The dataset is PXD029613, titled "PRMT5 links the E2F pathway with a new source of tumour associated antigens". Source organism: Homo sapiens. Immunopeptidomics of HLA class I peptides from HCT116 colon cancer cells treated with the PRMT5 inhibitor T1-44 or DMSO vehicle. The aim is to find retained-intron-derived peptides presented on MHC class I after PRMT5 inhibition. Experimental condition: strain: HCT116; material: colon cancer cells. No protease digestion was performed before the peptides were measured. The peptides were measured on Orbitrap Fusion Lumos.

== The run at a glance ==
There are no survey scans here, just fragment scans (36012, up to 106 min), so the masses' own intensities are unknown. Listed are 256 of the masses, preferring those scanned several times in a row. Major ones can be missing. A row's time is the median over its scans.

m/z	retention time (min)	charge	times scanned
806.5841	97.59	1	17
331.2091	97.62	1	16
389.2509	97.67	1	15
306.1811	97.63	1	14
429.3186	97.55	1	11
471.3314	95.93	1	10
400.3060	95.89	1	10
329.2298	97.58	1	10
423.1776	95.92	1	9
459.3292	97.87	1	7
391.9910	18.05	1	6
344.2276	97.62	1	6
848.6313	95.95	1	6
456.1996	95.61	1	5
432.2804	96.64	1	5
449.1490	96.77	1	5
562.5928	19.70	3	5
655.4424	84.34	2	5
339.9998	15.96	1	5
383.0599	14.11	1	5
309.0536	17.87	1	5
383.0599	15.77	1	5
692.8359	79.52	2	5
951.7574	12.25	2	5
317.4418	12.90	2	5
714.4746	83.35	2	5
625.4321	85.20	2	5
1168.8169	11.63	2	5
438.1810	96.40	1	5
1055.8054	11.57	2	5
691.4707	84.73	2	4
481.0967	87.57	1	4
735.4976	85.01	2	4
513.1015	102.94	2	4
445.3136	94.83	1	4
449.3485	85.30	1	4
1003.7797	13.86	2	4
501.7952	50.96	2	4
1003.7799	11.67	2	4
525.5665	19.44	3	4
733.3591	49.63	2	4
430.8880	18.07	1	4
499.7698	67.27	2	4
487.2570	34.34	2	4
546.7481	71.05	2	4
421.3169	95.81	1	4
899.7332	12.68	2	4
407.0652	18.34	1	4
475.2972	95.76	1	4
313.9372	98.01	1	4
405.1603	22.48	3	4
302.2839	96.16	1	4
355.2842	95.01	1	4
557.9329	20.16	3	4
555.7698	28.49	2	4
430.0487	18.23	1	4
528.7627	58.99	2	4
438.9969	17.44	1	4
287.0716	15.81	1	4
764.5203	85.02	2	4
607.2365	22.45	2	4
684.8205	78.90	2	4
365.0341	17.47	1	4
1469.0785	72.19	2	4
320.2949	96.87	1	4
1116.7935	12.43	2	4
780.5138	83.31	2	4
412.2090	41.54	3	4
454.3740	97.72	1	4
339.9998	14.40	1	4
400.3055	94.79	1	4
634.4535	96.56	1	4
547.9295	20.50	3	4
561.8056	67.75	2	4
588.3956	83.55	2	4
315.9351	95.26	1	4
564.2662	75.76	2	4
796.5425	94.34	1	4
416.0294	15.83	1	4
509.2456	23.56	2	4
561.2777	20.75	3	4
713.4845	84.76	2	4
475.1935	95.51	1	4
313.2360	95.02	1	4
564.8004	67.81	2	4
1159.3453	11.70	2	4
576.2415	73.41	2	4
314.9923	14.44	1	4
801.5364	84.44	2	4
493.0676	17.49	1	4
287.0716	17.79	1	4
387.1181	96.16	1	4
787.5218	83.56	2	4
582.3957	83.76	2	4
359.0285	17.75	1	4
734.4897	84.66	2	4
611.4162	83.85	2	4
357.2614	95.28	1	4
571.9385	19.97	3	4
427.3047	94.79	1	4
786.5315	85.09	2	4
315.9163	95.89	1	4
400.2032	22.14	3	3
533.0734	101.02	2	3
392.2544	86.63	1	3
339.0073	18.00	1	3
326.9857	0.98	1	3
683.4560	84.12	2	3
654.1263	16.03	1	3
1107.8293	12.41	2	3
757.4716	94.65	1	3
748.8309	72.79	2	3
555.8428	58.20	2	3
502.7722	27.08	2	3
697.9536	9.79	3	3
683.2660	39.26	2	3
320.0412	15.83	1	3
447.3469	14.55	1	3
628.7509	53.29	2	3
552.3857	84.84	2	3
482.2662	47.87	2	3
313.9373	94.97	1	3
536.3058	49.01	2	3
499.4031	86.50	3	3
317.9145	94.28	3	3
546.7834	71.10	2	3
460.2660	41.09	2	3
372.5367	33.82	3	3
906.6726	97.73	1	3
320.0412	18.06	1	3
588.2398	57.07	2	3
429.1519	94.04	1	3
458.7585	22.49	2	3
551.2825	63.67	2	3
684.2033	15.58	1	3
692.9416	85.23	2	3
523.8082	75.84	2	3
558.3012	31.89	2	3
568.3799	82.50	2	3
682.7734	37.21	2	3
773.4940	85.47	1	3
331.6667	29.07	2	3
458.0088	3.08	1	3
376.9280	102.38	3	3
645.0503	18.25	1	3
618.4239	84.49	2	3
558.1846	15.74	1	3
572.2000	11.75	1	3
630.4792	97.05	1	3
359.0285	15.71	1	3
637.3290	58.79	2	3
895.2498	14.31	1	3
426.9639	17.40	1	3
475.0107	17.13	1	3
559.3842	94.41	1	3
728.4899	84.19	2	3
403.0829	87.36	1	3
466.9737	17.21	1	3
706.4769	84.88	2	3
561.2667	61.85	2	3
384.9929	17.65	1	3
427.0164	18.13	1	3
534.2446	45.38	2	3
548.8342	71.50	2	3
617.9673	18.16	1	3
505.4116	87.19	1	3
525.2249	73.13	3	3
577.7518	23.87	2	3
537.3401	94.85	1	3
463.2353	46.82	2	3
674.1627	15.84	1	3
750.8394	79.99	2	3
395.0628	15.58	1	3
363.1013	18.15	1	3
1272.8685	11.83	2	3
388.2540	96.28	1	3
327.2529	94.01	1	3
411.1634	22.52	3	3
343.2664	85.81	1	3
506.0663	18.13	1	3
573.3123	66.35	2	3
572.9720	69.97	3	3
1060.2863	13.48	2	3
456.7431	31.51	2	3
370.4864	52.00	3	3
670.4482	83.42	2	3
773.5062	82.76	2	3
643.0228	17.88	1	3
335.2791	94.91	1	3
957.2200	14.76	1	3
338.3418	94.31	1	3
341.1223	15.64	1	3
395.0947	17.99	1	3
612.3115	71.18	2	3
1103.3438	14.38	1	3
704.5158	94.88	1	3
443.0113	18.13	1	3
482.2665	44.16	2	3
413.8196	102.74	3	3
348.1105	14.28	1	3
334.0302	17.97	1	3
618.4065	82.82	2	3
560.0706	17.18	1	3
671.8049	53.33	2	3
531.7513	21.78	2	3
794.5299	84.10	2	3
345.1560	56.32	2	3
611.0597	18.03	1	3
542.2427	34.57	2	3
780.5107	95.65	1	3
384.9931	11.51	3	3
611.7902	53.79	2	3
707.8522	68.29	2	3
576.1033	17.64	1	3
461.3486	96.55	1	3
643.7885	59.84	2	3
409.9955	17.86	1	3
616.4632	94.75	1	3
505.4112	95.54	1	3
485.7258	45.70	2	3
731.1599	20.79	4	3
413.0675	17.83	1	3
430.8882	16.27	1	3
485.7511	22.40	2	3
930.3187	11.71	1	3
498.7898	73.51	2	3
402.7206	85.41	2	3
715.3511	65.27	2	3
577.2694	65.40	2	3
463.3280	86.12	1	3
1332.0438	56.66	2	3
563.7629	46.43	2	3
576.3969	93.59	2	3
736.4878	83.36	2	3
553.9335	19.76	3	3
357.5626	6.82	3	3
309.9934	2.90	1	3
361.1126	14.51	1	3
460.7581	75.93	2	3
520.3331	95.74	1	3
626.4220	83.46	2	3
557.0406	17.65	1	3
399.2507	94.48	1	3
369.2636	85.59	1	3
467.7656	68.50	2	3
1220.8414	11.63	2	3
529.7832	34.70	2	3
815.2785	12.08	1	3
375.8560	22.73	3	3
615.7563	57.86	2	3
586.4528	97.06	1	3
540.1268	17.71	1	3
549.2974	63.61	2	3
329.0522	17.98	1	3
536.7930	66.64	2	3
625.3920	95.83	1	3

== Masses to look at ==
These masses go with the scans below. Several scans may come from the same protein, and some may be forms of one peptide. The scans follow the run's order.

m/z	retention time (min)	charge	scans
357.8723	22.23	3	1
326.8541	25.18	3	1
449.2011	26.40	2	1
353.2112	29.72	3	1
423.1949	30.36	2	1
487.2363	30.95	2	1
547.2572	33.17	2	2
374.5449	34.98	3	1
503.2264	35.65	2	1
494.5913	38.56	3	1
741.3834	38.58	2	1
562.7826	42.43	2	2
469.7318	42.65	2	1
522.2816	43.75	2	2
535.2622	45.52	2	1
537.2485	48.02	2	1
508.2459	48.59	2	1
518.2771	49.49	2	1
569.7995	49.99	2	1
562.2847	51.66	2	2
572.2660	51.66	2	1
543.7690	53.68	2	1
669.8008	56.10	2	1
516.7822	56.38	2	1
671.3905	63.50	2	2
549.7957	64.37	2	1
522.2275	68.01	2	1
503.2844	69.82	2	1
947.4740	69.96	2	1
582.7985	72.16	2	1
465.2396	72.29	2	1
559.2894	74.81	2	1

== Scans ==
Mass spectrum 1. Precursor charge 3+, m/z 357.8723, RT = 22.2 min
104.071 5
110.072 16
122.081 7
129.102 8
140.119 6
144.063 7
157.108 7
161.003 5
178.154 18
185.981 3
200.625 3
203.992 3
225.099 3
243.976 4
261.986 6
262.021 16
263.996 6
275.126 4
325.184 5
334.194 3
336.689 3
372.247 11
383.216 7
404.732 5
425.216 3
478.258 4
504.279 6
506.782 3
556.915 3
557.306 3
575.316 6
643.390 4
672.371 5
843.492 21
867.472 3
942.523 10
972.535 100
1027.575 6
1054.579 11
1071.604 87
Assignment: RRSPATREV
ID confidence: 0.90
Protein: Solute carrier family 41 member 1 (SLC41A1, Q8IVJ1)
Identified fragments:
104.071 5 n/a
110.072 16 n/a
122.081 7 n/a
129.102 8 n/a
140.119 6 n/a
144.063 7 n/a
157.108 7 b2^2
161.003 5 n/a
178.154 18 n/a
185.981 3 n/a
200.625 3 b3^2
203.992 3 n/a
225.099 3 n/a
243.976 4 n/a
261.986 6 n/a
262.021 16 n/a
263.996 6 n/a
275.126 4 n/a
325.184 5 n/a
334.194 3 n/a
336.689 3 y6^2
372.247 11 a3
383.216 7 b3-NH3
404.732 5 b7-NH3^2
425.216 3 n/a
478.258 4 n/a
504.279 6 y4
506.782 3 n/a
556.915 3 n/a
557.306 3 y5-H2O
575.316 6 y5
643.390 4 n/a
672.371 5 y6
843.492 21 n/a
867.472 3 n/a
942.523 10 n/a
972.535 100 n/a
1027.575 6 n/a
1054.579 11 n/a
1071.604 87 parent

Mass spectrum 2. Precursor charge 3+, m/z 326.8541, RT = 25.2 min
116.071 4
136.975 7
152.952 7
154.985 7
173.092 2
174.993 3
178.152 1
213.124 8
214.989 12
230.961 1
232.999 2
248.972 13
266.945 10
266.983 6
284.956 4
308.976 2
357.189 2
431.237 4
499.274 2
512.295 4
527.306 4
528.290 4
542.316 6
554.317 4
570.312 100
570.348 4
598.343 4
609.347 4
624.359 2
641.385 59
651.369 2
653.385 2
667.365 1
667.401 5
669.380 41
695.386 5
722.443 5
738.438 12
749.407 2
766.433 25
Assignment: AERGRVPPP
ID confidence: 0.95
Protein: Suppressor APC domain-containing protein 2 (SAPCD2, Q86UD0)
Identified fragments:
116.071 4 y1
136.975 7 n/a
152.952 7 n/a
154.985 7 n/a
173.092 2 a2
174.993 3 n/a
178.152 1 n/a
213.124 8 y2
214.989 12 n/a
230.961 1 n/a
232.999 2 n/a
248.972 13 n/a
266.945 10 n/a
266.983 6 n/a
284.956 4 n/a
308.976 2 n/a
357.189 2 b3
431.237 4 n/a
499.274 2 internal ERGR
512.295 4 n/a
527.306 4 n/a
528.290 4 n/a
542.316 6 a5
554.317 4 n/a
570.312 100 b5
570.348 4 n/a
598.343 4 n/a
609.347 4 n/a
624.359 2 n/a
641.385 59 a6
651.369 2 b6-H2O
653.385 2 n/a
667.365 1 n/a
667.401 5 n/a
669.380 41 b6
695.386 5 n/a
722.443 5 n/a
738.438 12 a7
749.407 2 b7-NH3
766.433 25 b7

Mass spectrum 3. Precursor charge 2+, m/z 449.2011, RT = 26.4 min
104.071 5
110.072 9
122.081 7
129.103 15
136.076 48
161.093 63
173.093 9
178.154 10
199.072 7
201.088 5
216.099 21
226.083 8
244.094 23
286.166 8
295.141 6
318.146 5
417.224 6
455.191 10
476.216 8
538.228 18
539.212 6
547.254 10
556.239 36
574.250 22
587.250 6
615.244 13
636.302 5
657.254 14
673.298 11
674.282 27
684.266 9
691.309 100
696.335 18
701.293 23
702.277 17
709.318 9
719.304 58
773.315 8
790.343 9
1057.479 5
Assignment: NEGTATYAA
ID confidence: 0.90
Protein: Junction plakoglobin (JUP, P14923)
Identified fragments:
104.071 5 n/a
110.072 9 n/a
122.081 7 n/a
129.103 15 n/a
136.076 48 immonium Y
161.093 63 y2
173.093 9 internal TA
178.154 10 n/a
199.072 7 n/a
201.088 5 n/a
216.099 21 a2
226.083 8 b2-H2O
244.094 23 b2
286.166 8 n/a
295.141 6 n/a
318.146 5 n/a
417.224 6 n/a
455.191 10 b5-H2O
476.216 8 n/a
538.228 18 n/a
539.212 6 n/a
547.254 10 n/a
556.239 36 b6-H2O
574.250 22 b6
587.250 6 n/a
615.244 13 n/a
636.302 5 y7-H2O
657.254 14 n/a
673.298 11 n/a
674.282 27 n/a
684.266 9 n/a
691.309 100 n/a
696.335 18 n/a
701.293 23 n/a
702.277 17 n/a
709.318 9 n/a
719.304 58 b7-H2O
773.315 8 n/a
790.343 9 b8-H2O
1057.479 5 n/a

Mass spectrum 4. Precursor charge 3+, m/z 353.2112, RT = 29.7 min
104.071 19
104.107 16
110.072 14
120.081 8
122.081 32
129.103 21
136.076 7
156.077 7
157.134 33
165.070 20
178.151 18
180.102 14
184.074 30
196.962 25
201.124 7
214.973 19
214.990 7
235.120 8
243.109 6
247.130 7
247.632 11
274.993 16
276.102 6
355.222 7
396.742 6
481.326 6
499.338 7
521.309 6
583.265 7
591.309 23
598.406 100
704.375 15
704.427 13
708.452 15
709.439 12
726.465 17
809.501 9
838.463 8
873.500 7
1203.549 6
Assignment: ALM[Oxidation]QPVRKV
ID confidence: 0.90
Protein: Vacuolar protein sorting-associated protein 4B (VPS4B, O75351)
Identified fragments:
104.071 19 n/a
104.107 16 n/a
110.072 14 n/a
120.081 8 n/a
122.081 32 n/a
129.103 21 n/a
136.076 7 n/a
156.077 7 n/a
157.134 33 a2
165.070 20 n/a
178.151 18 n/a
180.102 14 n/a
184.074 30 n/a
196.962 25 n/a
201.124 7 n/a
214.973 19 n/a
214.990 7 n/a
235.120 8 n/a
243.109 6 n/a
247.130 7 n/a
247.632 11 n/a
274.993 16 n/a
276.102 6 n/a
355.222 7 y6-NH3^2
396.742 6 n/a
481.326 6 internal PVRK
499.338 7 n/a
521.309 6 n/a
583.265 7 n/a
591.309 23 n/a
598.406 100 y5
704.375 15 n/a
704.427 13 n/a
708.452 15 n/a
709.439 12 y6-NH3
726.465 17 y6
809.501 9 y7-CH4SO
838.463 8 n/a
873.500 7 y7
1203.549 6 n/a

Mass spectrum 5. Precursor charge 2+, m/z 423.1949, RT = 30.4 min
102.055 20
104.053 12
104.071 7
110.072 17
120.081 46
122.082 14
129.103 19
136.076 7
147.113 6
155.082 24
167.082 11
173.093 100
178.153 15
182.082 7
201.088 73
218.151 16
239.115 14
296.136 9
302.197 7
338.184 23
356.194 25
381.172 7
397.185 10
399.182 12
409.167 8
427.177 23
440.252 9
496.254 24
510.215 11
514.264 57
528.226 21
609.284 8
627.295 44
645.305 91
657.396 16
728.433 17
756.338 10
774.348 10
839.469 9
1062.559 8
Assignment: AEMGTHTV
ID confidence: 0.98
Protein: Filamin-A (FLNA, P21333)
Identified fragments:
102.055 20 immonium E
104.053 12 immonium M
104.071 7 n/a
110.072 17 immonium H
120.081 46 n/a
122.082 14 n/a
129.103 19 n/a
136.076 7 n/a
147.113 6 n/a
155.082 24 n/a
167.082 11 n/a
173.093 100 a2
178.153 15 n/a
182.082 7 n/a
201.088 73 b2
218.151 16 n/a
239.115 14 internal TH
296.136 9 internal GTH
302.197 7 n/a
338.184 23 y3-H2O
356.194 25 y3
381.172 7 n/a
397.185 10 internal GTHT
399.182 12 n/a
409.167 8 n/a
427.177 23 internal MGTH
440.252 9 n/a
496.254 24 y5-H2O
510.215 11 n/a
514.264 57 y5
528.226 21 n/a
609.284 8 n/a
627.295 44 y6-H2O
645.305 91 y6
657.396 16 n/a
728.433 17 n/a
756.338 10 y7-H2O
774.348 10 y7
839.469 9 n/a
1062.559 8 n/a

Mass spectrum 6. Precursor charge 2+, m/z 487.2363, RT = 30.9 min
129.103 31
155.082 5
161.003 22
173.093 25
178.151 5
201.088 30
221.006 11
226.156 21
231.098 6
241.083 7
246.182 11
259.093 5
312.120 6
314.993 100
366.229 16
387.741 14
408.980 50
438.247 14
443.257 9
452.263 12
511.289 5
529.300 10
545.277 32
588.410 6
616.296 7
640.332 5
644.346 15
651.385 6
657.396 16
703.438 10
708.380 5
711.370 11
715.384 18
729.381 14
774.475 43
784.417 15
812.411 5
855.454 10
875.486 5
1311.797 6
Assignment: EEAVGM[Oxidation]PKP
ID confidence: 0.90
Protein: Rho guanine nucleotide exchange factor 40 (ARHGEF40, Q8TER5)
Identified fragments:
129.103 31 n/a
155.082 5 n/a
161.003 22 n/a
173.093 25 n/a
178.151 5 n/a
201.088 30 n/a
221.006 11 n/a
226.156 21 y2-H2O
231.098 6 a2
241.083 7 b2-H2O
246.182 11 n/a
259.093 5 b2
312.120 6 b3-H2O
314.993 100 n/a
366.229 16 n/a
387.741 14 n/a
408.980 50 n/a
438.247 14 n/a
443.257 9 n/a
452.263 12 n/a
511.289 5 n/a
529.300 10 n/a
545.277 32 y5
588.410 6 n/a
616.296 7 n/a
640.332 5 n/a
644.346 15 y6
651.385 6 y7-CH4SO
657.396 16 n/a
703.438 10 n/a
708.380 5 n/a
711.370 11 n/a
715.384 18 y7
729.381 14 n/a
774.475 43 n/a
784.417 15 n/a
812.411 5 n/a
855.454 10 n/a
875.486 5 n/a
1311.797 6 n/a

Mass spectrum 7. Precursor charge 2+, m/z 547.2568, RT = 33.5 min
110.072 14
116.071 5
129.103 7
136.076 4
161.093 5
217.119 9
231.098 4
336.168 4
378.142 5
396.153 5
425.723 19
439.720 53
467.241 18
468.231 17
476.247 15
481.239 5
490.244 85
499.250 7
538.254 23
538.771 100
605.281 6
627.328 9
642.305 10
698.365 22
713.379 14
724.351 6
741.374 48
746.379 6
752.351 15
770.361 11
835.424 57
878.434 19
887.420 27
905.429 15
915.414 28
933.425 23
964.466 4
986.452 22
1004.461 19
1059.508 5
Assignment: EEHARFYAA
ID confidence: 0.99
Protein: Protein kinase C zeta type (PRKCZ, Q05513)
Identified fragments:
110.072 14 immonium H
116.071 5 n/a
129.103 7 n/a
136.076 4 immonium Y
161.093 5 y2
217.119 9 n/a
231.098 4 a2
336.168 4 n/a
378.142 5 b3-H2O
396.153 5 b3
425.723 19 n/a
439.720 53 n/a
467.241 18 internal RFY
468.231 17 n/a
476.247 15 n/a
481.239 5 n/a
490.244 85 n/a
499.250 7 n/a
538.254 23 parent-H2O^2
538.771 100 n/a
605.281 6 b5-H2O
627.328 9 y5
642.305 10 n/a
698.365 22 y6
713.379 14 n/a
724.351 6 n/a
741.374 48 n/a
746.379 6 n/a
752.351 15 b6-H2O
770.361 11 b6
835.424 57 y7
878.434 19 n/a
887.420 27 n/a
905.429 15 a7
915.414 28 b7-H2O
933.425 23 b7
964.466 4 y8
986.452 22 b8-H2O
1004.461 19 b8
1059.508 5 n/a

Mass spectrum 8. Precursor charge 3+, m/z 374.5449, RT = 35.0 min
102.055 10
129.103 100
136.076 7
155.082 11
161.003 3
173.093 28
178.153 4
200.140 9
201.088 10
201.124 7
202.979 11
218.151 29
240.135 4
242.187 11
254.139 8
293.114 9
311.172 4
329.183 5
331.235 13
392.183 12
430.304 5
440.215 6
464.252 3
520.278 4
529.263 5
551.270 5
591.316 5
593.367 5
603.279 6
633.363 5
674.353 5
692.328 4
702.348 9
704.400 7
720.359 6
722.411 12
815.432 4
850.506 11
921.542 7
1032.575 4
Assignment: AEAKEYVIKA
ID confidence: 0.99
Protein: Transcription elongation factor SPT6 (SUPT6H, Q7KZ85)
Identified fragments:
102.055 10 immonium E
129.103 100 n/a
136.076 7 immonium Y
155.082 11 n/a
161.003 3 n/a
173.093 28 a2
178.153 4 n/a
200.140 9 y2-H2O
201.088 10 b2
201.124 7 y2-NH3
202.979 11 n/a
218.151 29 y2
240.135 4 n/a
242.187 11 n/a
254.139 8 n/a
293.114 9 n/a
311.172 4 internal EAK-H2O
329.183 5 internal EAK
331.235 13 y3
392.183 12 internal EYV
430.304 5 y4
440.215 6 n/a
464.252 3 n/a
520.278 4 internal KEYV
529.263 5 b5
551.270 5 n/a
591.316 5 n/a
593.367 5 y5
603.279 6 n/a
633.363 5 n/a
674.353 5 n/a
692.328 4 b6
702.348 9 n/a
704.400 7 y6-H2O
720.359 6 n/a
722.411 12 y6
815.432 4 n/a
850.506 11 y7
921.542 7 y8
1032.575 4 b9

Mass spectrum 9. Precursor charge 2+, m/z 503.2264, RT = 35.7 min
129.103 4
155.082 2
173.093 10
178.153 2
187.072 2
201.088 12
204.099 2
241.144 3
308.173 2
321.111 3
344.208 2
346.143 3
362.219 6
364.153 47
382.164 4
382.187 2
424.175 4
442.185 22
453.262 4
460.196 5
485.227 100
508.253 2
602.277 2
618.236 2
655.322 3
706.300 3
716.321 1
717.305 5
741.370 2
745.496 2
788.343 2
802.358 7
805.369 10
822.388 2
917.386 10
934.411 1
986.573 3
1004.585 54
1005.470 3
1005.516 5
Assignment: AEVAHFM[Oxidation]NA
ID confidence: 0.99
Protein: 5'-nucleotidase (NT5E, P21589)
Identified fragments:
129.103 4 n/a
155.082 2 n/a
173.093 10 a2
178.153 2 n/a
187.072 2 y2-NH3
201.088 12 b2
204.099 2 y2
241.144 3 n/a
308.173 2 n/a
321.111 3 n/a
344.208 2 n/a
346.143 3 n/a
362.219 6 n/a
364.153 47 n/a
382.164 4 n/a
382.187 2 n/a
424.175 4 n/a
442.185 22 n/a
453.262 4 n/a
460.196 5 n/a
485.227 100 n/a
508.253 2 b5
602.277 2 n/a
618.236 2 y5-NH3
655.322 3 b6
706.300 3 y6
716.321 1 n/a
717.305 5 n/a
741.370 2 y7-CH4SO
745.496 2 n/a
788.343 2 y7-NH3
802.358 7 b7
805.369 10 y7
822.388 2 n/a
917.386 10 y8-NH3
934.411 1 y8
986.573 3 n/a
1004.585 54 n/a
1005.470 3 n/a
1005.516 5 n/a

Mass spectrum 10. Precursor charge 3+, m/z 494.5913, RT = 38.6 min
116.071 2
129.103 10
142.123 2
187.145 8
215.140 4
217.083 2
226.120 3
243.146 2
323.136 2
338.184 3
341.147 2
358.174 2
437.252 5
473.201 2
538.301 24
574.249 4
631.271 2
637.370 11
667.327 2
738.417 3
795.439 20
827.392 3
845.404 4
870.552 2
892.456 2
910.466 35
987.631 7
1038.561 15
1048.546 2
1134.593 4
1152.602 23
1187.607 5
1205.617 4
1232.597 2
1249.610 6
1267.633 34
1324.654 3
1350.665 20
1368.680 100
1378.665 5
Assignment: ITDNKDGTVTVRY
ID confidence: 0.99
Protein: Filamin-A (FLNA, P21333)
Identified fragments:
116.071 2 n/a
129.103 10 n/a
142.123 2 n/a
187.145 8 a2
215.140 4 b2
217.083 2 internal TD
226.120 3 n/a
243.146 2 internal NK
323.136 2 n/a
338.184 3 y2
341.147 2 n/a
358.174 2 internal DNK
437.252 5 y3
473.201 2 internal DNKD
538.301 24 y4
574.249 4 n/a
631.271 2 n/a
637.370 11 y5
667.327 2 n/a
738.417 3 y6
795.439 20 y7
827.392 3 b8-H2O
845.404 4 b8
870.552 2 n/a
892.456 2 y8-H2O
910.466 35 y8
987.631 7 n/a
1038.561 15 y9
1048.546 2 n/a
1134.593 4 y10-H2O
1152.602 23 y10
1187.607 5 n/a
1205.617 4 n/a
1232.597 2 n/a
1249.610 6 n/a
1267.633 34 y11
1324.654 3 n/a
1350.665 20 y12-H2O
1368.680 100 y12
1378.665 5 n/a

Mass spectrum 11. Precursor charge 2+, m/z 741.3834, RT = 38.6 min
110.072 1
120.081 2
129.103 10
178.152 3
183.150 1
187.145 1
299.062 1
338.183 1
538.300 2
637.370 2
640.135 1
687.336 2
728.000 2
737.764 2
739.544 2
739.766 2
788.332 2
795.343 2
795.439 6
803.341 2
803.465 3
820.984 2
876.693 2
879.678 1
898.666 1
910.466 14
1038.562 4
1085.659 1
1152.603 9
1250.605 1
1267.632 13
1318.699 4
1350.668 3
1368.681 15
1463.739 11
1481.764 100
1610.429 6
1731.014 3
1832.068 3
The same neutral mass as scan 10, in a different charge state and at about the same time. Recurring here: that scan's y4, y5, y7, y8, y9, y10, y11 and y12.
Assignment: ITDNKDGTVTVRY
ID confidence: 0.99
Protein: Filamin-A (FLNA, P21333)
Identified fragments:
110.072 1 n/a
120.081 2 n/a
129.103 10 n/a
178.152 3 n/a
183.150 1 n/a
187.145 1 a2
299.062 1 n/a
338.183 1 y2
538.300 2 y4
637.370 2 y5
640.135 1 n/a
687.336 2 b6
728.000 2 n/a
737.764 2 n/a
739.544 2 n/a
739.766 2 n/a
788.332 2 n/a
795.343 2 n/a
795.439 6 y7
803.341 2 n/a
803.465 3 n/a
820.984 2 n/a
876.693 2 n/a
879.678 1 n/a
898.666 1 n/a
910.466 14 y8
1038.562 4 y9
1085.659 1 n/a
1152.603 9 y10
1250.605 1 y11-NH3
1267.632 13 y11
1318.699 4 n/a
1350.668 3 y12-H2O
1368.681 15 y12
1463.739 11 n/a
1481.764 100 parent
1610.429 6 n/a
1731.014 3 n/a
1832.068 3 n/a

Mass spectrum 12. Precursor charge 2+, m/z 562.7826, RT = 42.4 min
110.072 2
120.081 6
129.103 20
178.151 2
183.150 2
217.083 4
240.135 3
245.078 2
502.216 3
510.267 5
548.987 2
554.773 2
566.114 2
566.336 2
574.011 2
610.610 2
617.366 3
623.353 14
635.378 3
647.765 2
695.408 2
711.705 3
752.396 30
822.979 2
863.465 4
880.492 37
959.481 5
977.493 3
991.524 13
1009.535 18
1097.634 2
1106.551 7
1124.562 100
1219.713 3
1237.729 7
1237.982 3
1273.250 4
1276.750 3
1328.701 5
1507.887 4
Assignment: DEKELRTSF
ID confidence: 0.99
Protein: DNA-(apurinic or apyrimidinic site) endonuclease 2 (APEX2, Q9UBZ4)
Identified fragments:
110.072 2 n/a
120.081 6 immonium F
129.103 20 n/a
178.151 2 n/a
183.150 2 n/a
217.083 4 a2
240.135 3 n/a
245.078 2 b2
502.216 3 b4
510.267 5 y4
548.987 2 n/a
554.773 2 n/a
566.114 2 n/a
566.336 2 n/a
574.011 2 n/a
610.610 2 n/a
617.366 3 n/a
623.353 14 y5
635.378 3 n/a
647.765 2 n/a
695.408 2 n/a
711.705 3 n/a
752.396 30 y6
822.979 2 n/a
863.465 4 y7-NH3
880.492 37 y7
959.481 5 b8
977.493 3 n/a
991.524 13 y8-H2O
1009.535 18 y8
1097.634 2 n/a
1106.551 7 n/a
1124.562 100 parent
1219.713 3 n/a
1237.729 7 n/a
1237.982 3 n/a
1273.250 4 n/a
1276.750 3 n/a
1328.701 5 n/a
1507.887 4 n/a

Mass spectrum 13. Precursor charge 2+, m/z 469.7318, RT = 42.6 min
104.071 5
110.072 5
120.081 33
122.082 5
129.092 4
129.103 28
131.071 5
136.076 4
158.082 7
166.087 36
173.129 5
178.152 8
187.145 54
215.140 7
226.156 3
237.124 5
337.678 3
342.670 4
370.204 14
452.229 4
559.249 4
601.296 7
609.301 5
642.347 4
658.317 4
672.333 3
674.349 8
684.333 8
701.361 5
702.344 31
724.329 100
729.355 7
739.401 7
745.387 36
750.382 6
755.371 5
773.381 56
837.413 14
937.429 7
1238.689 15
Assignment: TIDRDTAF
ID confidence: 0.99
Protein: HEAT repeat-containing protein 1 (HEATR1, Q9H583)
Identified fragments:
104.071 5 n/a
110.072 5 n/a
120.081 33 immonium F
122.082 5 n/a
129.092 4 n/a
129.103 28 n/a
131.071 5 n/a
136.076 4 n/a
158.082 7 n/a
166.087 36 y1
173.129 5 n/a
178.152 8 n/a
187.145 54 a2
215.140 7 b2
226.156 3 n/a
237.124 5 y2
337.678 3 n/a
342.670 4 b6-H2O^2
370.204 14 n/a
452.229 4 n/a
559.249 4 n/a
601.296 7 b5
609.301 5 y5
642.347 4 n/a
658.317 4 n/a
672.333 3 n/a
674.349 8 a6
684.333 8 b6-H2O
701.361 5 n/a
702.344 31 b6
724.329 100 y6
729.355 7 n/a
739.401 7 n/a
745.387 36 a7
750.382 6 n/a
755.371 5 b7-H2O
773.381 56 b7
837.413 14 y7
937.429 7 n/a
1238.689 15 n/a

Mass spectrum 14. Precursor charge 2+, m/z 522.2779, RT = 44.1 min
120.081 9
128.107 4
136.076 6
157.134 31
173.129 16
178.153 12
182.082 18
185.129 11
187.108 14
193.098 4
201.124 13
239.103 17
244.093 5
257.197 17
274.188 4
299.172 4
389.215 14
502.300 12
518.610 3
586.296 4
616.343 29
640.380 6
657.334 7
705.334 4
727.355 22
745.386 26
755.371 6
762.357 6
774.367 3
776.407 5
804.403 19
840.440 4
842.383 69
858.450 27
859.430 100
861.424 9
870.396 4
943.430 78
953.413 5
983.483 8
Assignment: ALNENIDRV
ID confidence: 0.99
Protein: Pantothenate kinase 1 (PANK1, Q8TE04)
Identified fragments:
120.081 9 n/a
128.107 4 n/a
136.076 6 n/a
157.134 31 a2
173.129 16 n/a
178.153 12 n/a
182.082 18 n/a
185.129 11 b2
187.108 14 n/a
193.098 4 n/a
201.124 13 n/a
239.103 17 n/a
244.093 5 n/a
257.197 17 n/a
274.188 4 y2
299.172 4 b3
389.215 14 y3
502.300 12 y4
518.610 3 n/a
586.296 4 n/a
616.343 29 y5
640.380 6 n/a
657.334 7 n/a
705.334 4 n/a
727.355 22 n/a
745.386 26 y6
755.371 6 n/a
762.357 6 n/a
774.367 3 n/a
776.407 5 n/a
804.403 19 n/a
840.440 4 n/a
842.383 69 n/a
858.450 27 n/a
859.430 100 y7
861.424 9 n/a
870.396 4 n/a
943.430 78 n/a
953.413 5 n/a
983.483 8 n/a
Apparently also in the isolation window: VTDNRAFGY, charge 2, m/z 521.75; its peaks: 182.08 (y1), 201.12 (b2), 239.10 (y2), 586.30 (b5), 657.33 (b6), 727.36 (y6), 804.40 (b7), 842.38 (y7), 861.42 (b8), 943.43 (y8)

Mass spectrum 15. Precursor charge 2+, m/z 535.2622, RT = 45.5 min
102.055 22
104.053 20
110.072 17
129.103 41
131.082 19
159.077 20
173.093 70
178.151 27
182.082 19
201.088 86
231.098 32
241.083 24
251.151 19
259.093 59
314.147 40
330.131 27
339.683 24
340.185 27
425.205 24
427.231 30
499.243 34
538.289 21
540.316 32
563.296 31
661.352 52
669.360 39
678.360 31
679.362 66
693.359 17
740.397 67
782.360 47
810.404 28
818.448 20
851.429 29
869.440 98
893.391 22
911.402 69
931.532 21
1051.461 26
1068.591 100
Assignment: AEEAEILHSA
ID confidence: 0.99
Protein: Torsin-1A-interacting protein 2 (TOR1AIP2, Q8NFQ8)
Identified fragments:
102.055 22 immonium E
104.053 20 n/a
110.072 17 immonium H
129.103 41 n/a
131.082 19 n/a
159.077 20 y2-H2O
173.093 70 a2
178.151 27 n/a
182.082 19 n/a
201.088 86 b2
231.098 32 n/a
241.083 24 n/a
251.151 19 n/a
259.093 59 n/a
314.147 40 y3
330.131 27 b3
339.683 24 n/a
340.185 27 n/a
425.205 24 n/a
427.231 30 y4
499.243 34 n/a
538.289 21 n/a
540.316 32 y5
563.296 31 n/a
661.352 52 n/a
669.360 39 y6
678.360 31 n/a
679.362 66 n/a
693.359 17 n/a
740.397 67 y7
782.360 47 n/a
810.404 28 n/a
818.448 20 n/a
851.429 29 y8-H2O
869.440 98 y8
893.391 22 n/a
911.402 69 n/a
931.532 21 n/a
1051.461 26 n/a
1068.591 100 n/a

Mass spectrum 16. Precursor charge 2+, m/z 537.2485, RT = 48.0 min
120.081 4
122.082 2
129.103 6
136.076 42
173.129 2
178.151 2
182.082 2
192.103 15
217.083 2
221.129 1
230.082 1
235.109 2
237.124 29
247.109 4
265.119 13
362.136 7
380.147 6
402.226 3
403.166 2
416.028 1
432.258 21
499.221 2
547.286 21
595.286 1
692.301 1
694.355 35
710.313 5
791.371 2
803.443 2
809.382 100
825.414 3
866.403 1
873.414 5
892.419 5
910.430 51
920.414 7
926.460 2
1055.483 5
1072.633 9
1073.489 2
Assignment: YTDFDGTRV
ID confidence: 0.99
Protein: Serine/threonine-protein kinase pim-3 (PIM3, Q86V86) (or a close relative)
Identified fragments:
120.081 4 immonium F
122.082 2 n/a
129.103 6 n/a
136.076 42 immonium Y
173.129 2 n/a
178.151 2 n/a
182.082 2 n/a
192.103 15 n/a
217.083 2 internal TD
221.129 1 n/a
230.082 1 n/a
235.109 2 n/a
237.124 29 a2
247.109 4 b2-H2O
265.119 13 b2
362.136 7 b3-H2O
380.147 6 b3
402.226 3 n/a
403.166 2 n/a
416.028 1 n/a
432.258 21 y4
499.221 2 n/a
547.286 21 y5
595.286 1 n/a
692.301 1 n/a
694.355 35 y6
710.313 5 n/a
791.371 2 y7-H2O
803.443 2 n/a
809.382 100 y7
825.414 3 n/a
866.403 1 n/a
873.414 5 n/a
892.419 5 y8-H2O
910.430 51 y8
920.414 7 n/a
926.460 2 n/a
1055.483 5 n/a
1072.633 9 n/a
1073.489 2 parent

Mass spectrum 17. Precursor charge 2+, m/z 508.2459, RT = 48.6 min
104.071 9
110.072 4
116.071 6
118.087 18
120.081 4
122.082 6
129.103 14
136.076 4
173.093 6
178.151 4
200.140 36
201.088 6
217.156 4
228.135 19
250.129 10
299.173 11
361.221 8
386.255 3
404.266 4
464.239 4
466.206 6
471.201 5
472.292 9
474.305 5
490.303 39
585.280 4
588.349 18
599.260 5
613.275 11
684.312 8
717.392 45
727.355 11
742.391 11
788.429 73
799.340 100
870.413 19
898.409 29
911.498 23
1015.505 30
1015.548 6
Assignment: AEQHFADVV
ID confidence: 0.99
Protein: Kelch-like protein 2 (KLHL2, O95198)
Identified fragments:
104.071 9 n/a
110.072 4 immonium H
116.071 6 n/a
118.087 18 y1
120.081 4 immonium F
122.082 6 n/a
129.103 14 n/a
136.076 4 n/a
173.093 6 a2
178.151 4 n/a
200.140 36 n/a
201.088 6 b2
217.156 4 y2
228.135 19 n/a
250.129 10 n/a
299.173 11 n/a
361.221 8 n/a
386.255 3 n/a
404.266 4 n/a
464.239 4 n/a
466.206 6 b4
471.201 5 internal HFAD
472.292 9 n/a
474.305 5 n/a
490.303 39 n/a
585.280 4 a5
588.349 18 n/a
599.260 5 n/a
613.275 11 b5
684.312 8 b6
717.392 45 n/a
727.355 11 n/a
742.391 11 n/a
788.429 73 n/a
799.340 100 b7
870.413 19 a8
898.409 29 b8
911.498 23 n/a
1015.505 30 n/a
1015.548 6 n/a

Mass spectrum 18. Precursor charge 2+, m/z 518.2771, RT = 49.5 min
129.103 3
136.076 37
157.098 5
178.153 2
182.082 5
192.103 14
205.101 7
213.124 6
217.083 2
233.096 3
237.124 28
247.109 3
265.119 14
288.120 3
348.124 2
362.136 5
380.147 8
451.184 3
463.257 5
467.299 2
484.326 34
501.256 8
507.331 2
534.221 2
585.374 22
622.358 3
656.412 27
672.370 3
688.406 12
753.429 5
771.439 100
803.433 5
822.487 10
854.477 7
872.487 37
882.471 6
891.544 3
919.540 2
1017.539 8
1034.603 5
Assignment: YTDATPLRV
ID confidence: 0.99
Protein: ATP-dependent RNA helicase DDX51 (DDX51, Q8N8A6)
Identified fragments:
129.103 3 n/a
136.076 37 immonium Y
157.098 5 n/a
178.153 2 n/a
182.082 5 n/a
192.103 14 n/a
205.101 7 n/a
213.124 6 n/a
217.083 2 internal TD
233.096 3 n/a
237.124 28 a2
247.109 3 b2-H2O
265.119 14 b2
288.120 3 internal TDA
348.124 2 n/a
362.136 5 b3-H2O
380.147 8 b3
451.184 3 b4
463.257 5 n/a
467.299 2 y4-NH3
484.326 34 y4
501.256 8 n/a
507.331 2 n/a
534.221 2 b5-H2O
585.374 22 y5
622.358 3 n/a
656.412 27 y6
672.370 3 n/a
688.406 12 n/a
753.429 5 y7-H2O
771.439 100 y7
803.433 5 n/a
822.487 10 n/a
854.477 7 y8-H2O
872.487 37 y8
882.471 6 n/a
891.544 3 n/a
919.540 2 n/a
1017.539 8 n/a
1034.603 5 n/a
Apparently also in the isolation window: TMDPKPLAY, charge 2, m/z 518.26; its peaks: 182.08 (y1), 233.10 (b2), 348.12 (b3), 463.26 (y4), 688.41 (y6), 803.43 (y7)

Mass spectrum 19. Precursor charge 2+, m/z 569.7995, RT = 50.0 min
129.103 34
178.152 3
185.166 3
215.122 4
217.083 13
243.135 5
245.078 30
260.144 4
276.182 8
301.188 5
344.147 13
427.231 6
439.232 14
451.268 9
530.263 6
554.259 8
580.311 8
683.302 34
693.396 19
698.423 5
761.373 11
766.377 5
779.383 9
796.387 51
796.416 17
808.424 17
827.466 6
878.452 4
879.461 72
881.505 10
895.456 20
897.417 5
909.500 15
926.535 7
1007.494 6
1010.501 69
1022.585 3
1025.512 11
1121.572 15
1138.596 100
Assignment: KMADIEYRL
ID confidence: 0.99
Protein: Replication factor C subunit 5 (RFC5, P40937)
Identified fragments:
129.103 34 n/a
178.152 3 n/a
185.166 3 n/a
215.122 4 n/a
217.083 13 n/a
243.135 5 n/a
245.078 30 n/a
260.144 4 b2
276.182 8 n/a
301.188 5 n/a
344.147 13 n/a
427.231 6 n/a
439.232 14 n/a
451.268 9 y3
530.263 6 n/a
554.259 8 n/a
580.311 8 y4
683.302 34 n/a
693.396 19 y5
698.423 5 n/a
761.373 11 n/a
766.377 5 n/a
779.383 9 n/a
796.387 51 n/a
796.416 17 n/a
808.424 17 y6
827.466 6 n/a
878.452 4 n/a
879.461 72 y7
881.505 10 n/a
895.456 20 n/a
897.417 5 n/a
909.500 15 n/a
926.535 7 n/a
1007.494 6 b8
1010.501 69 y8
1022.585 3 n/a
1025.512 11 n/a
1121.572 15 n/a
1138.596 100 parent
Apparently also in the isolation window: DEVIEDTRY, charge 2, m/z 570.26; its peaks: 245.08 (b2), 344.15 (b3), 439.23 (y3), 554.26 (y4), 683.30 (y5), 796.39 (y6), 895.46 (y7)

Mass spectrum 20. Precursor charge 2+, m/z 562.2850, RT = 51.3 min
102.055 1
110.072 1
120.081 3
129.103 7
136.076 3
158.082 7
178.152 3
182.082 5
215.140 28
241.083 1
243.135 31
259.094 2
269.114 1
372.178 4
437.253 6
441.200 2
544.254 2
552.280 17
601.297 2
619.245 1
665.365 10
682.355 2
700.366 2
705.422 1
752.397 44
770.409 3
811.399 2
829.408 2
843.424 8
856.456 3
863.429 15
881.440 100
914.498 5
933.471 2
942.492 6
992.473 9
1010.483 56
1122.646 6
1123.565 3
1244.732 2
Assignment: IEESIDRVY
ID confidence: 0.99
Protein: DNA replication licensing factor MCM6 (MCM6, Q14566)
Identified fragments:
102.055 1 immonium E
110.072 1 n/a
120.081 3 n/a
129.103 7 n/a
136.076 3 immonium Y
158.082 7 n/a
178.152 3 n/a
182.082 5 y1
215.140 28 a2
241.083 1 internal EE-H2O
243.135 31 b2
259.094 2 internal EE
269.114 1 n/a
372.178 4 b3
437.253 6 y3
441.200 2 b4-H2O
544.254 2 n/a
552.280 17 y4
601.297 2 n/a
619.245 1 n/a
665.365 10 y5
682.355 2 n/a
700.366 2 n/a
705.422 1 n/a
752.397 44 y6
770.409 3 n/a
811.399 2 n/a
829.408 2 n/a
843.424 8 b7
856.456 3 n/a
863.429 15 y7-H2O
881.440 100 y7
914.498 5 a8
933.471 2 n/a
942.492 6 b8
992.473 9 y8-H2O
1010.483 56 y8
1122.646 6 n/a
1123.565 3 parent
1244.732 2 n/a

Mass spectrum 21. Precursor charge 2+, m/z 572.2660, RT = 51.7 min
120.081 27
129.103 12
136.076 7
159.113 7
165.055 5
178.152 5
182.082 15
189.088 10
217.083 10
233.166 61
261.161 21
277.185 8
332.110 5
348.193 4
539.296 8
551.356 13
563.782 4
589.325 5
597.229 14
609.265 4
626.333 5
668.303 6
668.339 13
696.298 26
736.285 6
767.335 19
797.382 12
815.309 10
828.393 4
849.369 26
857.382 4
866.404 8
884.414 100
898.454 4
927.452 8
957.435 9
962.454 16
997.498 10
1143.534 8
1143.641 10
Assignment: SEDLM[Oxidation]KELY
ID confidence: 0.99
Protein: ADP-ribosylation factor-binding protein GGA1 (GGA1, Q9UJY5)
Identified fragments:
120.081 27 n/a
129.103 12 n/a
136.076 7 immonium Y
159.113 7 n/a
165.055 5 n/a
178.152 5 n/a
182.082 15 y1
189.088 10 a2
217.083 10 b2
233.166 61 n/a
261.161 21 n/a
277.185 8 n/a
332.110 5 b3
348.193 4 n/a
539.296 8 n/a
551.356 13 n/a
563.782 4 n/a
589.325 5 n/a
597.229 14 n/a
609.265 4 n/a
626.333 5 n/a
668.303 6 n/a
668.339 13 n/a
696.298 26 n/a
736.285 6 n/a
767.335 19 n/a
797.382 12 n/a
815.309 10 n/a
828.393 4 n/a
849.369 26 b7
857.382 4 n/a
866.404 8 n/a
884.414 100 n/a
898.454 4 b8-CH4SO
927.452 8 y7
957.435 9 n/a
962.454 16 b8
997.498 10 n/a
1143.534 8 parent
1143.641 10 n/a
Apparently also in the isolation window: FLSEEGGHVAV, charge 2, m/z 572.79; its peaks: 261.16 (b2), 348.19 (b3), 539.30 (y6), 668.34 (y7), 797.38 (y8), 857.38 (b8), 884.41 (y9), 997.50 (y10)

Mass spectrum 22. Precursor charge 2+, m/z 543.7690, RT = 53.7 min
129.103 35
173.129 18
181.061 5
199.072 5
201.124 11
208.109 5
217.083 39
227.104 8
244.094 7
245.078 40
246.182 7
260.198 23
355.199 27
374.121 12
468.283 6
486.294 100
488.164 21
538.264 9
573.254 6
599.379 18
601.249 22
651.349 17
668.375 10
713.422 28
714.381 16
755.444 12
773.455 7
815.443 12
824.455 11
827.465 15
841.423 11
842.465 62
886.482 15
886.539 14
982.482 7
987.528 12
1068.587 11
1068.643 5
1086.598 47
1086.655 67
Assignment: DEENLPEKL
ID confidence: 0.99
Protein: Allograft inflammatory factor 1-like (AIF1L, Q9BQI0)
Identified fragments:
129.103 35 n/a
173.129 18 n/a
181.061 5 n/a
199.072 5 n/a
201.124 11 n/a
208.109 5 n/a
217.083 39 a2
227.104 8 internal PE
244.094 7 internal EN
245.078 40 b2
246.182 7 n/a
260.198 23 y2
355.199 27 internal PEK
374.121 12 b3
468.283 6 y4-H2O
486.294 100 y4
488.164 21 b4
538.264 9 n/a
573.254 6 a5
599.379 18 y5
601.249 22 b5
651.349 17 n/a
668.375 10 n/a
713.422 28 y6
714.381 16 n/a
755.444 12 n/a
773.455 7 n/a
815.443 12 n/a
824.455 11 y7-H2O
827.465 15 n/a
841.423 11 n/a
842.465 62 y7
886.482 15 n/a
886.539 14 n/a
982.482 7 n/a
987.528 12 n/a
1068.587 11 n/a
1068.643 5 n/a
1086.598 47 n/a
1086.655 67 n/a

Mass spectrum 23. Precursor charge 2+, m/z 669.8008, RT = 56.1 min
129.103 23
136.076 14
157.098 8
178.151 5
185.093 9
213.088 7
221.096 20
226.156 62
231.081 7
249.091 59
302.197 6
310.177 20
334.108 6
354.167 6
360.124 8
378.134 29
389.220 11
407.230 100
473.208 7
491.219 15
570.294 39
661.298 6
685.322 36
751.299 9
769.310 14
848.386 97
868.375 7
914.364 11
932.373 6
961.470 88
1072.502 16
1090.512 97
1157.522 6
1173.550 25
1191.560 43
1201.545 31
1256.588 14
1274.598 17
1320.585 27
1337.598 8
Assignment: M[Oxidation]TELYDYPKY
ID confidence: 0.99
Protein: Prolyl endopeptidase (PREP, P48147)
Identified fragments:
129.103 23 n/a
136.076 14 immonium Y
157.098 8 n/a
178.151 5 n/a
185.093 9 b2-CH4SO
213.088 7 n/a
221.096 20 a2
226.156 62 internal PK
231.081 7 b2-H2O
249.091 59 b2
302.197 6 n/a
310.177 20 y2
334.108 6 n/a
354.167 6 n/a
360.124 8 b3-H2O
378.134 29 b3
389.220 11 y3-H2O
407.230 100 y3
473.208 7 b4-H2O
491.219 15 b4
570.294 39 y4
661.298 6 n/a
685.322 36 y5
751.299 9 b6-H2O
769.310 14 b6
848.386 97 y6
868.375 7 b7-CH4SO
914.364 11 b7-H2O
932.373 6 b7
961.470 88 y7
1072.502 16 y8-H2O
1090.512 97 y8
1157.522 6 b9
1173.550 25 y9-H2O
1191.560 43 y9
1201.545 31 n/a
1256.588 14 n/a
1274.598 17 n/a
1320.585 27 n/a
1337.598 8 n/a

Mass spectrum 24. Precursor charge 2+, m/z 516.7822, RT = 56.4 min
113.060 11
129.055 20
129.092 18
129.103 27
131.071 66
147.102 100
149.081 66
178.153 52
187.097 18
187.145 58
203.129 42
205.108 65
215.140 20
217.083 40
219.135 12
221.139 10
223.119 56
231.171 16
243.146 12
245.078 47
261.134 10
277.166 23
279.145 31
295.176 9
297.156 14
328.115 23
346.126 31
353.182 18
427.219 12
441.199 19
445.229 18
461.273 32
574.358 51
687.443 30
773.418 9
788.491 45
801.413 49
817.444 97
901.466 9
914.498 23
Assignment: DETLINKSL
ID confidence: 0.99
Protein: G2/mitotic-specific cyclin-B3 (CCNB3, Q8WWL7)
Identified fragments:
113.060 11 n/a
129.055 20 n/a
129.092 18 n/a
129.103 27 n/a
131.071 66 n/a
147.102 100 n/a
149.081 66 n/a
178.153 52 n/a
187.097 18 n/a
187.145 58 n/a
203.129 42 n/a
205.108 65 n/a
215.140 20 n/a
217.083 40 a2
219.135 12 y2
221.139 10 n/a
223.119 56 n/a
231.171 16 n/a
243.146 12 n/a
245.078 47 b2
261.134 10 n/a
277.166 23 n/a
279.145 31 n/a
295.176 9 n/a
297.156 14 n/a
328.115 23 b3-H2O
346.126 31 b3
353.182 18 n/a
427.219 12 n/a
441.199 19 b4-H2O
445.229 18 n/a
461.273 32 y4
574.358 51 y5
687.443 30 y6
773.418 9 n/a
788.491 45 y7
801.413 49 n/a
817.444 97 n/a
901.466 9 b8
914.498 23 n/a

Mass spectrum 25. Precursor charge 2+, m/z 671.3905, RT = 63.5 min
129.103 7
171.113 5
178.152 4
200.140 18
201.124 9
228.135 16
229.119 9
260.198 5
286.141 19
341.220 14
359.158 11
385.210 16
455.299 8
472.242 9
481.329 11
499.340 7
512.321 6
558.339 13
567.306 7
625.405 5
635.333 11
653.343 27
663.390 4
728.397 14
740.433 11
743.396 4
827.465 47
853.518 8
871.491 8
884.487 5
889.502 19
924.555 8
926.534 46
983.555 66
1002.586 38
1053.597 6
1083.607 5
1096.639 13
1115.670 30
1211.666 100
Assignment: ASEAIKGAVVGIDL-[Amidated]
ID confidence: 0.99
Protein: Stress-70 protein, mitochondrial (HSPA9, P38646)
Identified fragments:
129.103 7 n/a
171.113 5 internal AV
178.152 4 n/a
200.140 18 n/a
201.124 9 internal ID-CO
228.135 16 y2-H2O
229.119 9 internal ID
260.198 5 n/a
286.141 19 internal GID
341.220 14 y3-H2O
359.158 11 b4
385.210 16 internal VGID
455.299 8 n/a
472.242 9 b5
481.329 11 n/a
499.340 7 n/a
512.321 6 n/a
558.339 13 n/a
567.306 7 n/a
625.405 5 n/a
635.333 11 n/a
653.343 27 n/a
663.390 4 n/a
728.397 14 b8
740.433 11 n/a
743.396 4 n/a
827.465 47 b9
853.518 8 y9-NH3
871.491 8 n/a
884.487 5 n/a
889.502 19 n/a
924.555 8 n/a
926.534 46 b10
983.555 66 b11
1002.586 38 n/a
1053.597 6 n/a
1083.607 5 n/a
1096.639 13 b12
1115.670 30 n/a
1211.666 100 b13

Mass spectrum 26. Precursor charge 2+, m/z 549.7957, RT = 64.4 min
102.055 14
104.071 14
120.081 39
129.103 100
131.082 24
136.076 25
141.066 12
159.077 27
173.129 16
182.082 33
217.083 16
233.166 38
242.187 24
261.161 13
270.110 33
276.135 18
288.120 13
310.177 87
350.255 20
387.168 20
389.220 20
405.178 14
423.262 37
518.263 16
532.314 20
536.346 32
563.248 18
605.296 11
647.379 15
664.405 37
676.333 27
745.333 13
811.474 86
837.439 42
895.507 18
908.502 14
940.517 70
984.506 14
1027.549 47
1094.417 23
Assignment: ASEFQILKY
ID confidence: 0.99
Protein: Melanoma inhibitory activity protein 2 (MIA2, Q96PC5)
Identified fragments:
102.055 14 immonium E
104.071 14 n/a
120.081 39 immonium F
129.103 100 n/a
131.082 24 a2
136.076 25 immonium Y
141.066 12 b2-H2O
159.077 27 b2
173.129 16 n/a
182.082 33 y1
217.083 16 internal SE
233.166 38 n/a
242.187 24 internal LK
261.161 13 n/a
270.110 33 b3-H2O
276.135 18 internal FQ
288.120 13 b3
310.177 87 y2
350.255 20 n/a
387.168 20 internal EFQ-H2O
389.220 20 internal FQI
405.178 14 internal EFQ
423.262 37 y3
518.263 16 internal EFQI
532.314 20 n/a
536.346 32 y4
563.248 18 b5
605.296 11 n/a
647.379 15 y5-NH3
664.405 37 y5
676.333 27 b6
745.333 13 n/a
811.474 86 y6
837.439 42 n/a
895.507 18 n/a
908.502 14 n/a
940.517 70 y7
984.506 14 n/a
1027.549 47 y8
1094.417 23 n/a

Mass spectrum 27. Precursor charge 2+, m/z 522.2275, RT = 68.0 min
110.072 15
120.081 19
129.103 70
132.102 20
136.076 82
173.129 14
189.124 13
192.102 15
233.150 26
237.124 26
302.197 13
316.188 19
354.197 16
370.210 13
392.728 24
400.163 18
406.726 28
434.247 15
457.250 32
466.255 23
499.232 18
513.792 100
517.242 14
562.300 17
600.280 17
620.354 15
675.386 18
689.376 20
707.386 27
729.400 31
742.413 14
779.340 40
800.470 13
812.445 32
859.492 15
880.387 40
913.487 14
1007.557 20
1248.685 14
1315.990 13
Assignment: YTDFHVDF
ID confidence: 0.90
Protein: Lysine-specific demethylase 2A (KDM2A, Q9Y2K7)
Identified fragments:
110.072 15 immonium H
120.081 19 immonium F
129.103 70 n/a
132.102 20 n/a
136.076 82 immonium Y
173.129 14 n/a
189.124 13 n/a
192.102 15 n/a
233.150 26 n/a
237.124 26 a2
302.197 13 n/a
316.188 19 n/a
354.197 16 n/a
370.210 13 n/a
392.728 24 n/a
400.163 18 internal DFH
406.726 28 n/a
434.247 15 n/a
457.250 32 n/a
466.255 23 n/a
499.232 18 y4-H2O
513.792 100 n/a
517.242 14 y4
562.300 17 n/a
600.280 17 n/a
620.354 15 n/a
675.386 18 n/a
689.376 20 n/a
707.386 27 n/a
729.400 31 n/a
742.413 14 n/a
779.340 40 y6
800.470 13 n/a
812.445 32 n/a
859.492 15 n/a
880.387 40 y7
913.487 14 n/a
1007.557 20 n/a
1248.685 14 n/a
1315.990 13 n/a

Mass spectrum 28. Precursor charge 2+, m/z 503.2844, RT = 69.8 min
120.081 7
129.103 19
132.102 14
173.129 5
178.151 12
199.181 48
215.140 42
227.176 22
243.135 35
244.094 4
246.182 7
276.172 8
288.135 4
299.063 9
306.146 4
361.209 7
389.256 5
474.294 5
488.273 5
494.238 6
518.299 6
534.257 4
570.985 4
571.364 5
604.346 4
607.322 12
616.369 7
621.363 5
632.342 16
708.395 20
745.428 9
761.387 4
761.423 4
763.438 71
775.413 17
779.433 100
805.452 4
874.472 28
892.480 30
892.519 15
Assignment: LEFKINEL
ID confidence: 0.99
Protein: GRIP and coiled-coil domain-containing protein 2 (GCC2, Q8IWJ2)
Identified fragments:
120.081 7 immonium F
129.103 19 n/a
132.102 14 y1
173.129 5 n/a
178.151 12 n/a
199.181 48 n/a
215.140 42 a2
227.176 22 n/a
243.135 35 b2
244.094 4 internal NE
246.182 7 n/a
276.172 8 internal FK
288.135 4 n/a
299.063 9 n/a
306.146 4 n/a
361.209 7 n/a
389.256 5 internal FKI
474.294 5 n/a
488.273 5 y4
494.238 6 n/a
518.299 6 b4
534.257 4 n/a
570.985 4 n/a
571.364 5 n/a
604.346 4 n/a
607.322 12 n/a
616.369 7 y5
621.363 5 n/a
632.342 16 n/a
708.395 20 n/a
745.428 9 b6
761.387 4 n/a
761.423 4 n/a
763.438 71 y6
775.413 17 n/a
779.433 100 n/a
805.452 4 n/a
874.472 28 b7
892.480 30 y7
892.519 15 n/a

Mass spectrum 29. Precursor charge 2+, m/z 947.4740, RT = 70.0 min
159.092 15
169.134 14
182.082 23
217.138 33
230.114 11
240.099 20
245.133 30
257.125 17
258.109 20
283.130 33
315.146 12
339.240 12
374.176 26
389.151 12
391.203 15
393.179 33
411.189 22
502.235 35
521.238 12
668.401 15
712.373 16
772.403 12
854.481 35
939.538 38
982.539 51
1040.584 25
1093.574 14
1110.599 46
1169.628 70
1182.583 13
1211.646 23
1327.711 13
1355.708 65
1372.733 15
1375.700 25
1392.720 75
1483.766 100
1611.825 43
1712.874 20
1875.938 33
Assignment: LMEQPIKVTEWQQTY
ID confidence: 0.99
Protein: Junction plakoglobin (JUP, P14923)
Identified fragments:
159.092 15 immonium W
169.134 14 n/a
182.082 23 y1
217.138 33 a2
230.114 11 internal QT
240.099 20 internal EQ-H2O
245.133 30 b2
257.125 17 internal QQ
258.109 20 internal EQ
283.130 33 y2
315.146 12 internal WQ
339.240 12 internal PIK
374.176 26 b3
389.151 12 internal MEQ
391.203 15 n/a
393.179 33 y3-H2O
411.189 22 y3
502.235 35 b4
521.238 12 y4-H2O
668.401 15 internal PIKVTE
712.373 16 b6
772.403 12 n/a
854.481 35 n/a
939.538 38 b8
982.539 51 n/a
1040.584 25 b9
1093.574 14 n/a
1110.599 46 n/a
1169.628 70 b10
1182.583 13 y9
1211.646 23 n/a
1327.711 13 a11
1355.708 65 b11
1372.733 15 n/a
1375.700 25 y11-NH3
1392.720 75 y11
1483.766 100 b12
1611.825 43 b13
1712.874 20 b14
1875.938 33 n/a

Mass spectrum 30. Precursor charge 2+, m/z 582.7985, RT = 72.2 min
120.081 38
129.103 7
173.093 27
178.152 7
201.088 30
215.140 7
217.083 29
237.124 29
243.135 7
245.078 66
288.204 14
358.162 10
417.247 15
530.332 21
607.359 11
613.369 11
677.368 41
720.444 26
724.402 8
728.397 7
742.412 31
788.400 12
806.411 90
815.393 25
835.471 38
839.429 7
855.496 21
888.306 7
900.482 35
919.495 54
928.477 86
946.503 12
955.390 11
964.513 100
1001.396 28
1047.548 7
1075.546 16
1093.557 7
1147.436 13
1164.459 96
Assignment: AEEDLRTLFA
ID confidence: 0.99
Protein: Polypyrimidine tract-binding protein 2 (PTBP2, Q9UKA9)
Identified fragments:
120.081 38 immonium F
129.103 7 n/a
173.093 27 a2
178.152 7 n/a
201.088 30 b2
215.140 7 internal TL
217.083 29 internal ED-CO
237.124 29 y2
243.135 7 n/a
245.078 66 internal ED
288.204 14 n/a
358.162 10 internal EDL
417.247 15 n/a
530.332 21 n/a
607.359 11 y5
613.369 11 n/a
677.368 41 n/a
720.444 26 y6
724.402 8 n/a
728.397 7 n/a
742.412 31 n/a
788.400 12 n/a
806.411 90 n/a
815.393 25 b7
835.471 38 y7
839.429 7 n/a
855.496 21 n/a
888.306 7 n/a
900.482 35 a8
919.495 54 n/a
928.477 86 b8
946.503 12 y8-H2O
955.390 11 n/a
964.513 100 y8
1001.396 28 n/a
1047.548 7 a9
1075.546 16 b9
1093.557 7 y9
1147.436 13 n/a
1164.459 96 n/a

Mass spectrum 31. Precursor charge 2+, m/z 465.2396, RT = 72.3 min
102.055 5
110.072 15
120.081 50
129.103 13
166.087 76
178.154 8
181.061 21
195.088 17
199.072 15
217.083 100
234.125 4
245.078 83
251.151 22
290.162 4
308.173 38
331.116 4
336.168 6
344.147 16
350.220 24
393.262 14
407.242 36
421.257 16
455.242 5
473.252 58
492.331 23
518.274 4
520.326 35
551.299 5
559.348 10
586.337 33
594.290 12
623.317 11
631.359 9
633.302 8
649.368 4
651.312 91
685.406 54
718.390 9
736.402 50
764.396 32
Assignment: DEVIHGIF
ID confidence: 0.99
Protein: Transportin-3 (TNPO3, Q9Y5L0)
Identified fragments:
102.055 5 immonium E
110.072 15 immonium H
120.081 50 immonium F
129.103 13 n/a
166.087 76 y1
178.154 8 n/a
181.061 21 n/a
195.088 17 internal HG
199.072 15 n/a
217.083 100 a2
234.125 4 n/a
245.078 83 b2
251.151 22 internal IH
290.162 4 n/a
308.173 38 internal IHG
331.116 4 n/a
336.168 6 n/a
344.147 16 b3
350.220 24 internal VIH
393.262 14 n/a
407.242 36 internal VIHG
421.257 16 internal IHGI
455.242 5 y4-H2O
473.252 58 y4
492.331 23 n/a
518.274 4 n/a
520.326 35 n/a
551.299 5 n/a
559.348 10 n/a
586.337 33 y5
594.290 12 b5
623.317 11 a6
631.359 9 n/a
633.302 8 b6-H2O
649.368 4 n/a
651.312 91 b6
685.406 54 y6
718.390 9 n/a
736.402 50 a7
764.396 32 b7

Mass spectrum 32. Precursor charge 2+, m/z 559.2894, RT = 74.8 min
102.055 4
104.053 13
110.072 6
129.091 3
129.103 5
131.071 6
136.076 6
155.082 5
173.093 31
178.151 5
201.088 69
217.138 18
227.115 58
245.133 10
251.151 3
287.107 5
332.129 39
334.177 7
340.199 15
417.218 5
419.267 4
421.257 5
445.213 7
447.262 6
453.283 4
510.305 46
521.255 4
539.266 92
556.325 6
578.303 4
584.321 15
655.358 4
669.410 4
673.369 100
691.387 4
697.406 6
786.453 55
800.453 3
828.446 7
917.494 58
Assignment: AEMLYGLIHA
ID confidence: 0.99
Protein: Casein kinase II subunit beta (CSNK2B, P67870)
Identified fragments:
102.055 4 immonium E
104.053 13 immonium M
110.072 6 immonium H
129.091 3 n/a
129.103 5 n/a
131.071 6 n/a
136.076 6 immonium Y
155.082 5 n/a
173.093 31 a2
178.151 5 n/a
201.088 69 b2
217.138 18 internal ML-CO
227.115 58 y2
245.133 10 internal ML
251.151 3 internal IH
287.107 5 n/a
332.129 39 b3
334.177 7 internal LYG
340.199 15 y3
417.218 5 a4
419.267 4 n/a
421.257 5 internal GLIH
445.213 7 b4
447.262 6 internal LYGL
453.283 4 y4
510.305 46 y5
521.255 4 n/a
539.266 92 n/a
556.325 6 n/a
578.303 4 n/a
584.321 15 n/a
655.358 4 n/a
669.410 4 n/a
673.369 100 y6
691.387 4 n/a
697.406 6 n/a
786.453 55 y7
800.453 3 n/a
828.446 7 n/a
917.494 58 y8

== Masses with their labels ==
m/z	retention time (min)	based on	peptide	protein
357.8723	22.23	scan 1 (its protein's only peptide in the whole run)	RRSPATREV	SLC41A1 (rests on one peptide)
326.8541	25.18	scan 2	AERGRVPPP	SAPCD2
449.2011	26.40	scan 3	NEGTATYAA	JUP
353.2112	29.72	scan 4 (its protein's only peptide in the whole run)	ALM[Oxidation]QPVRKV	VPS4B (rests on one peptide)
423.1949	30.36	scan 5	AEMGTHTV	FLNA
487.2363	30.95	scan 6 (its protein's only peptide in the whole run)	EEAVGM[Oxidation]PKP	ARHGEF40 (rests on one peptide)
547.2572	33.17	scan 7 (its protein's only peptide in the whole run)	EEHARFYAA	PRKCZ (rests on one peptide)
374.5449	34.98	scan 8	AEAKEYVIKA	SUPT6H
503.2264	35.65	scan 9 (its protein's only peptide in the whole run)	AEVAHFM[Oxidation]NA	NT5E (rests on one peptide)
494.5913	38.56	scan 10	ITDNKDGTVTVRY	FLNA
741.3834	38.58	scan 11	ITDNKDGTVTVRY	FLNA
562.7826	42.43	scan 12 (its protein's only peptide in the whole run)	DEKELRTSF	APEX2 (rests on one peptide)
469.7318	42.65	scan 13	TIDRDTAF	HEATR1
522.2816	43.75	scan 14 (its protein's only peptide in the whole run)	ALNENIDRV	PANK1 (rests on one peptide)
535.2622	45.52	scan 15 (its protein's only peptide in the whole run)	AEEAEILHSA	TOR1AIP2 (rests on one peptide)
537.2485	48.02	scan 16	YTDFDGTRV	PIM3 (or a close relative)
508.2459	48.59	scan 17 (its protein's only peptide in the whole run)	AEQHFADVV	KLHL2 (rests on one peptide)
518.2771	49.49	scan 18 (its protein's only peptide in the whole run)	YTDATPLRV	DDX51 (rests on one peptide)
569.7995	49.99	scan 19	KMADIEYRL	RFC5
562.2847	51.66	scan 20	IEESIDRVY	MCM6
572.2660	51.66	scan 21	SEDLM[Oxidation]KELY	GGA1
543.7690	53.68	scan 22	DEENLPEKL	AIF1L
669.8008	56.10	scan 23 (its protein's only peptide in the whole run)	M[Oxidation]TELYDYPKY	PREP (rests on one peptide)
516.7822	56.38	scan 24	DETLINKSL	CCNB3
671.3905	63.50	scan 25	ASEAIKGAVVGIDL-[Amidated]	HSPA9
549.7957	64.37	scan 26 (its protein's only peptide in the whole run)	ASEFQILKY	MIA2 (rests on one peptide)
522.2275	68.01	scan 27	YTDFHVDF	KDM2A
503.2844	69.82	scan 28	LEFKINEL	GCC2
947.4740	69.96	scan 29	LMEQPIKVTEWQQTY	JUP
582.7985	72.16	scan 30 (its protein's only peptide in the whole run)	AEEDLRTLFA	PTBP2 (rests on one peptide)
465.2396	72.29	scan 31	DEVIHGIF	TNPO3
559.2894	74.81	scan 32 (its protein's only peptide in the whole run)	AEMLYGLIHA	CSNK2B (rests on one peptide)

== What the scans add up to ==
- Scans 3 and 29: 2 peptides of Junction plakoglobin (JUP, P14923). These scans cover residues 6-20 and 638-646 of its 745 residues.
- Scans 5, 10 and 11: 2 peptides of Filamin-A (FLNA, P21333). These scans cover residues 1820-1832 and 2205-2212 of its 2647 residues.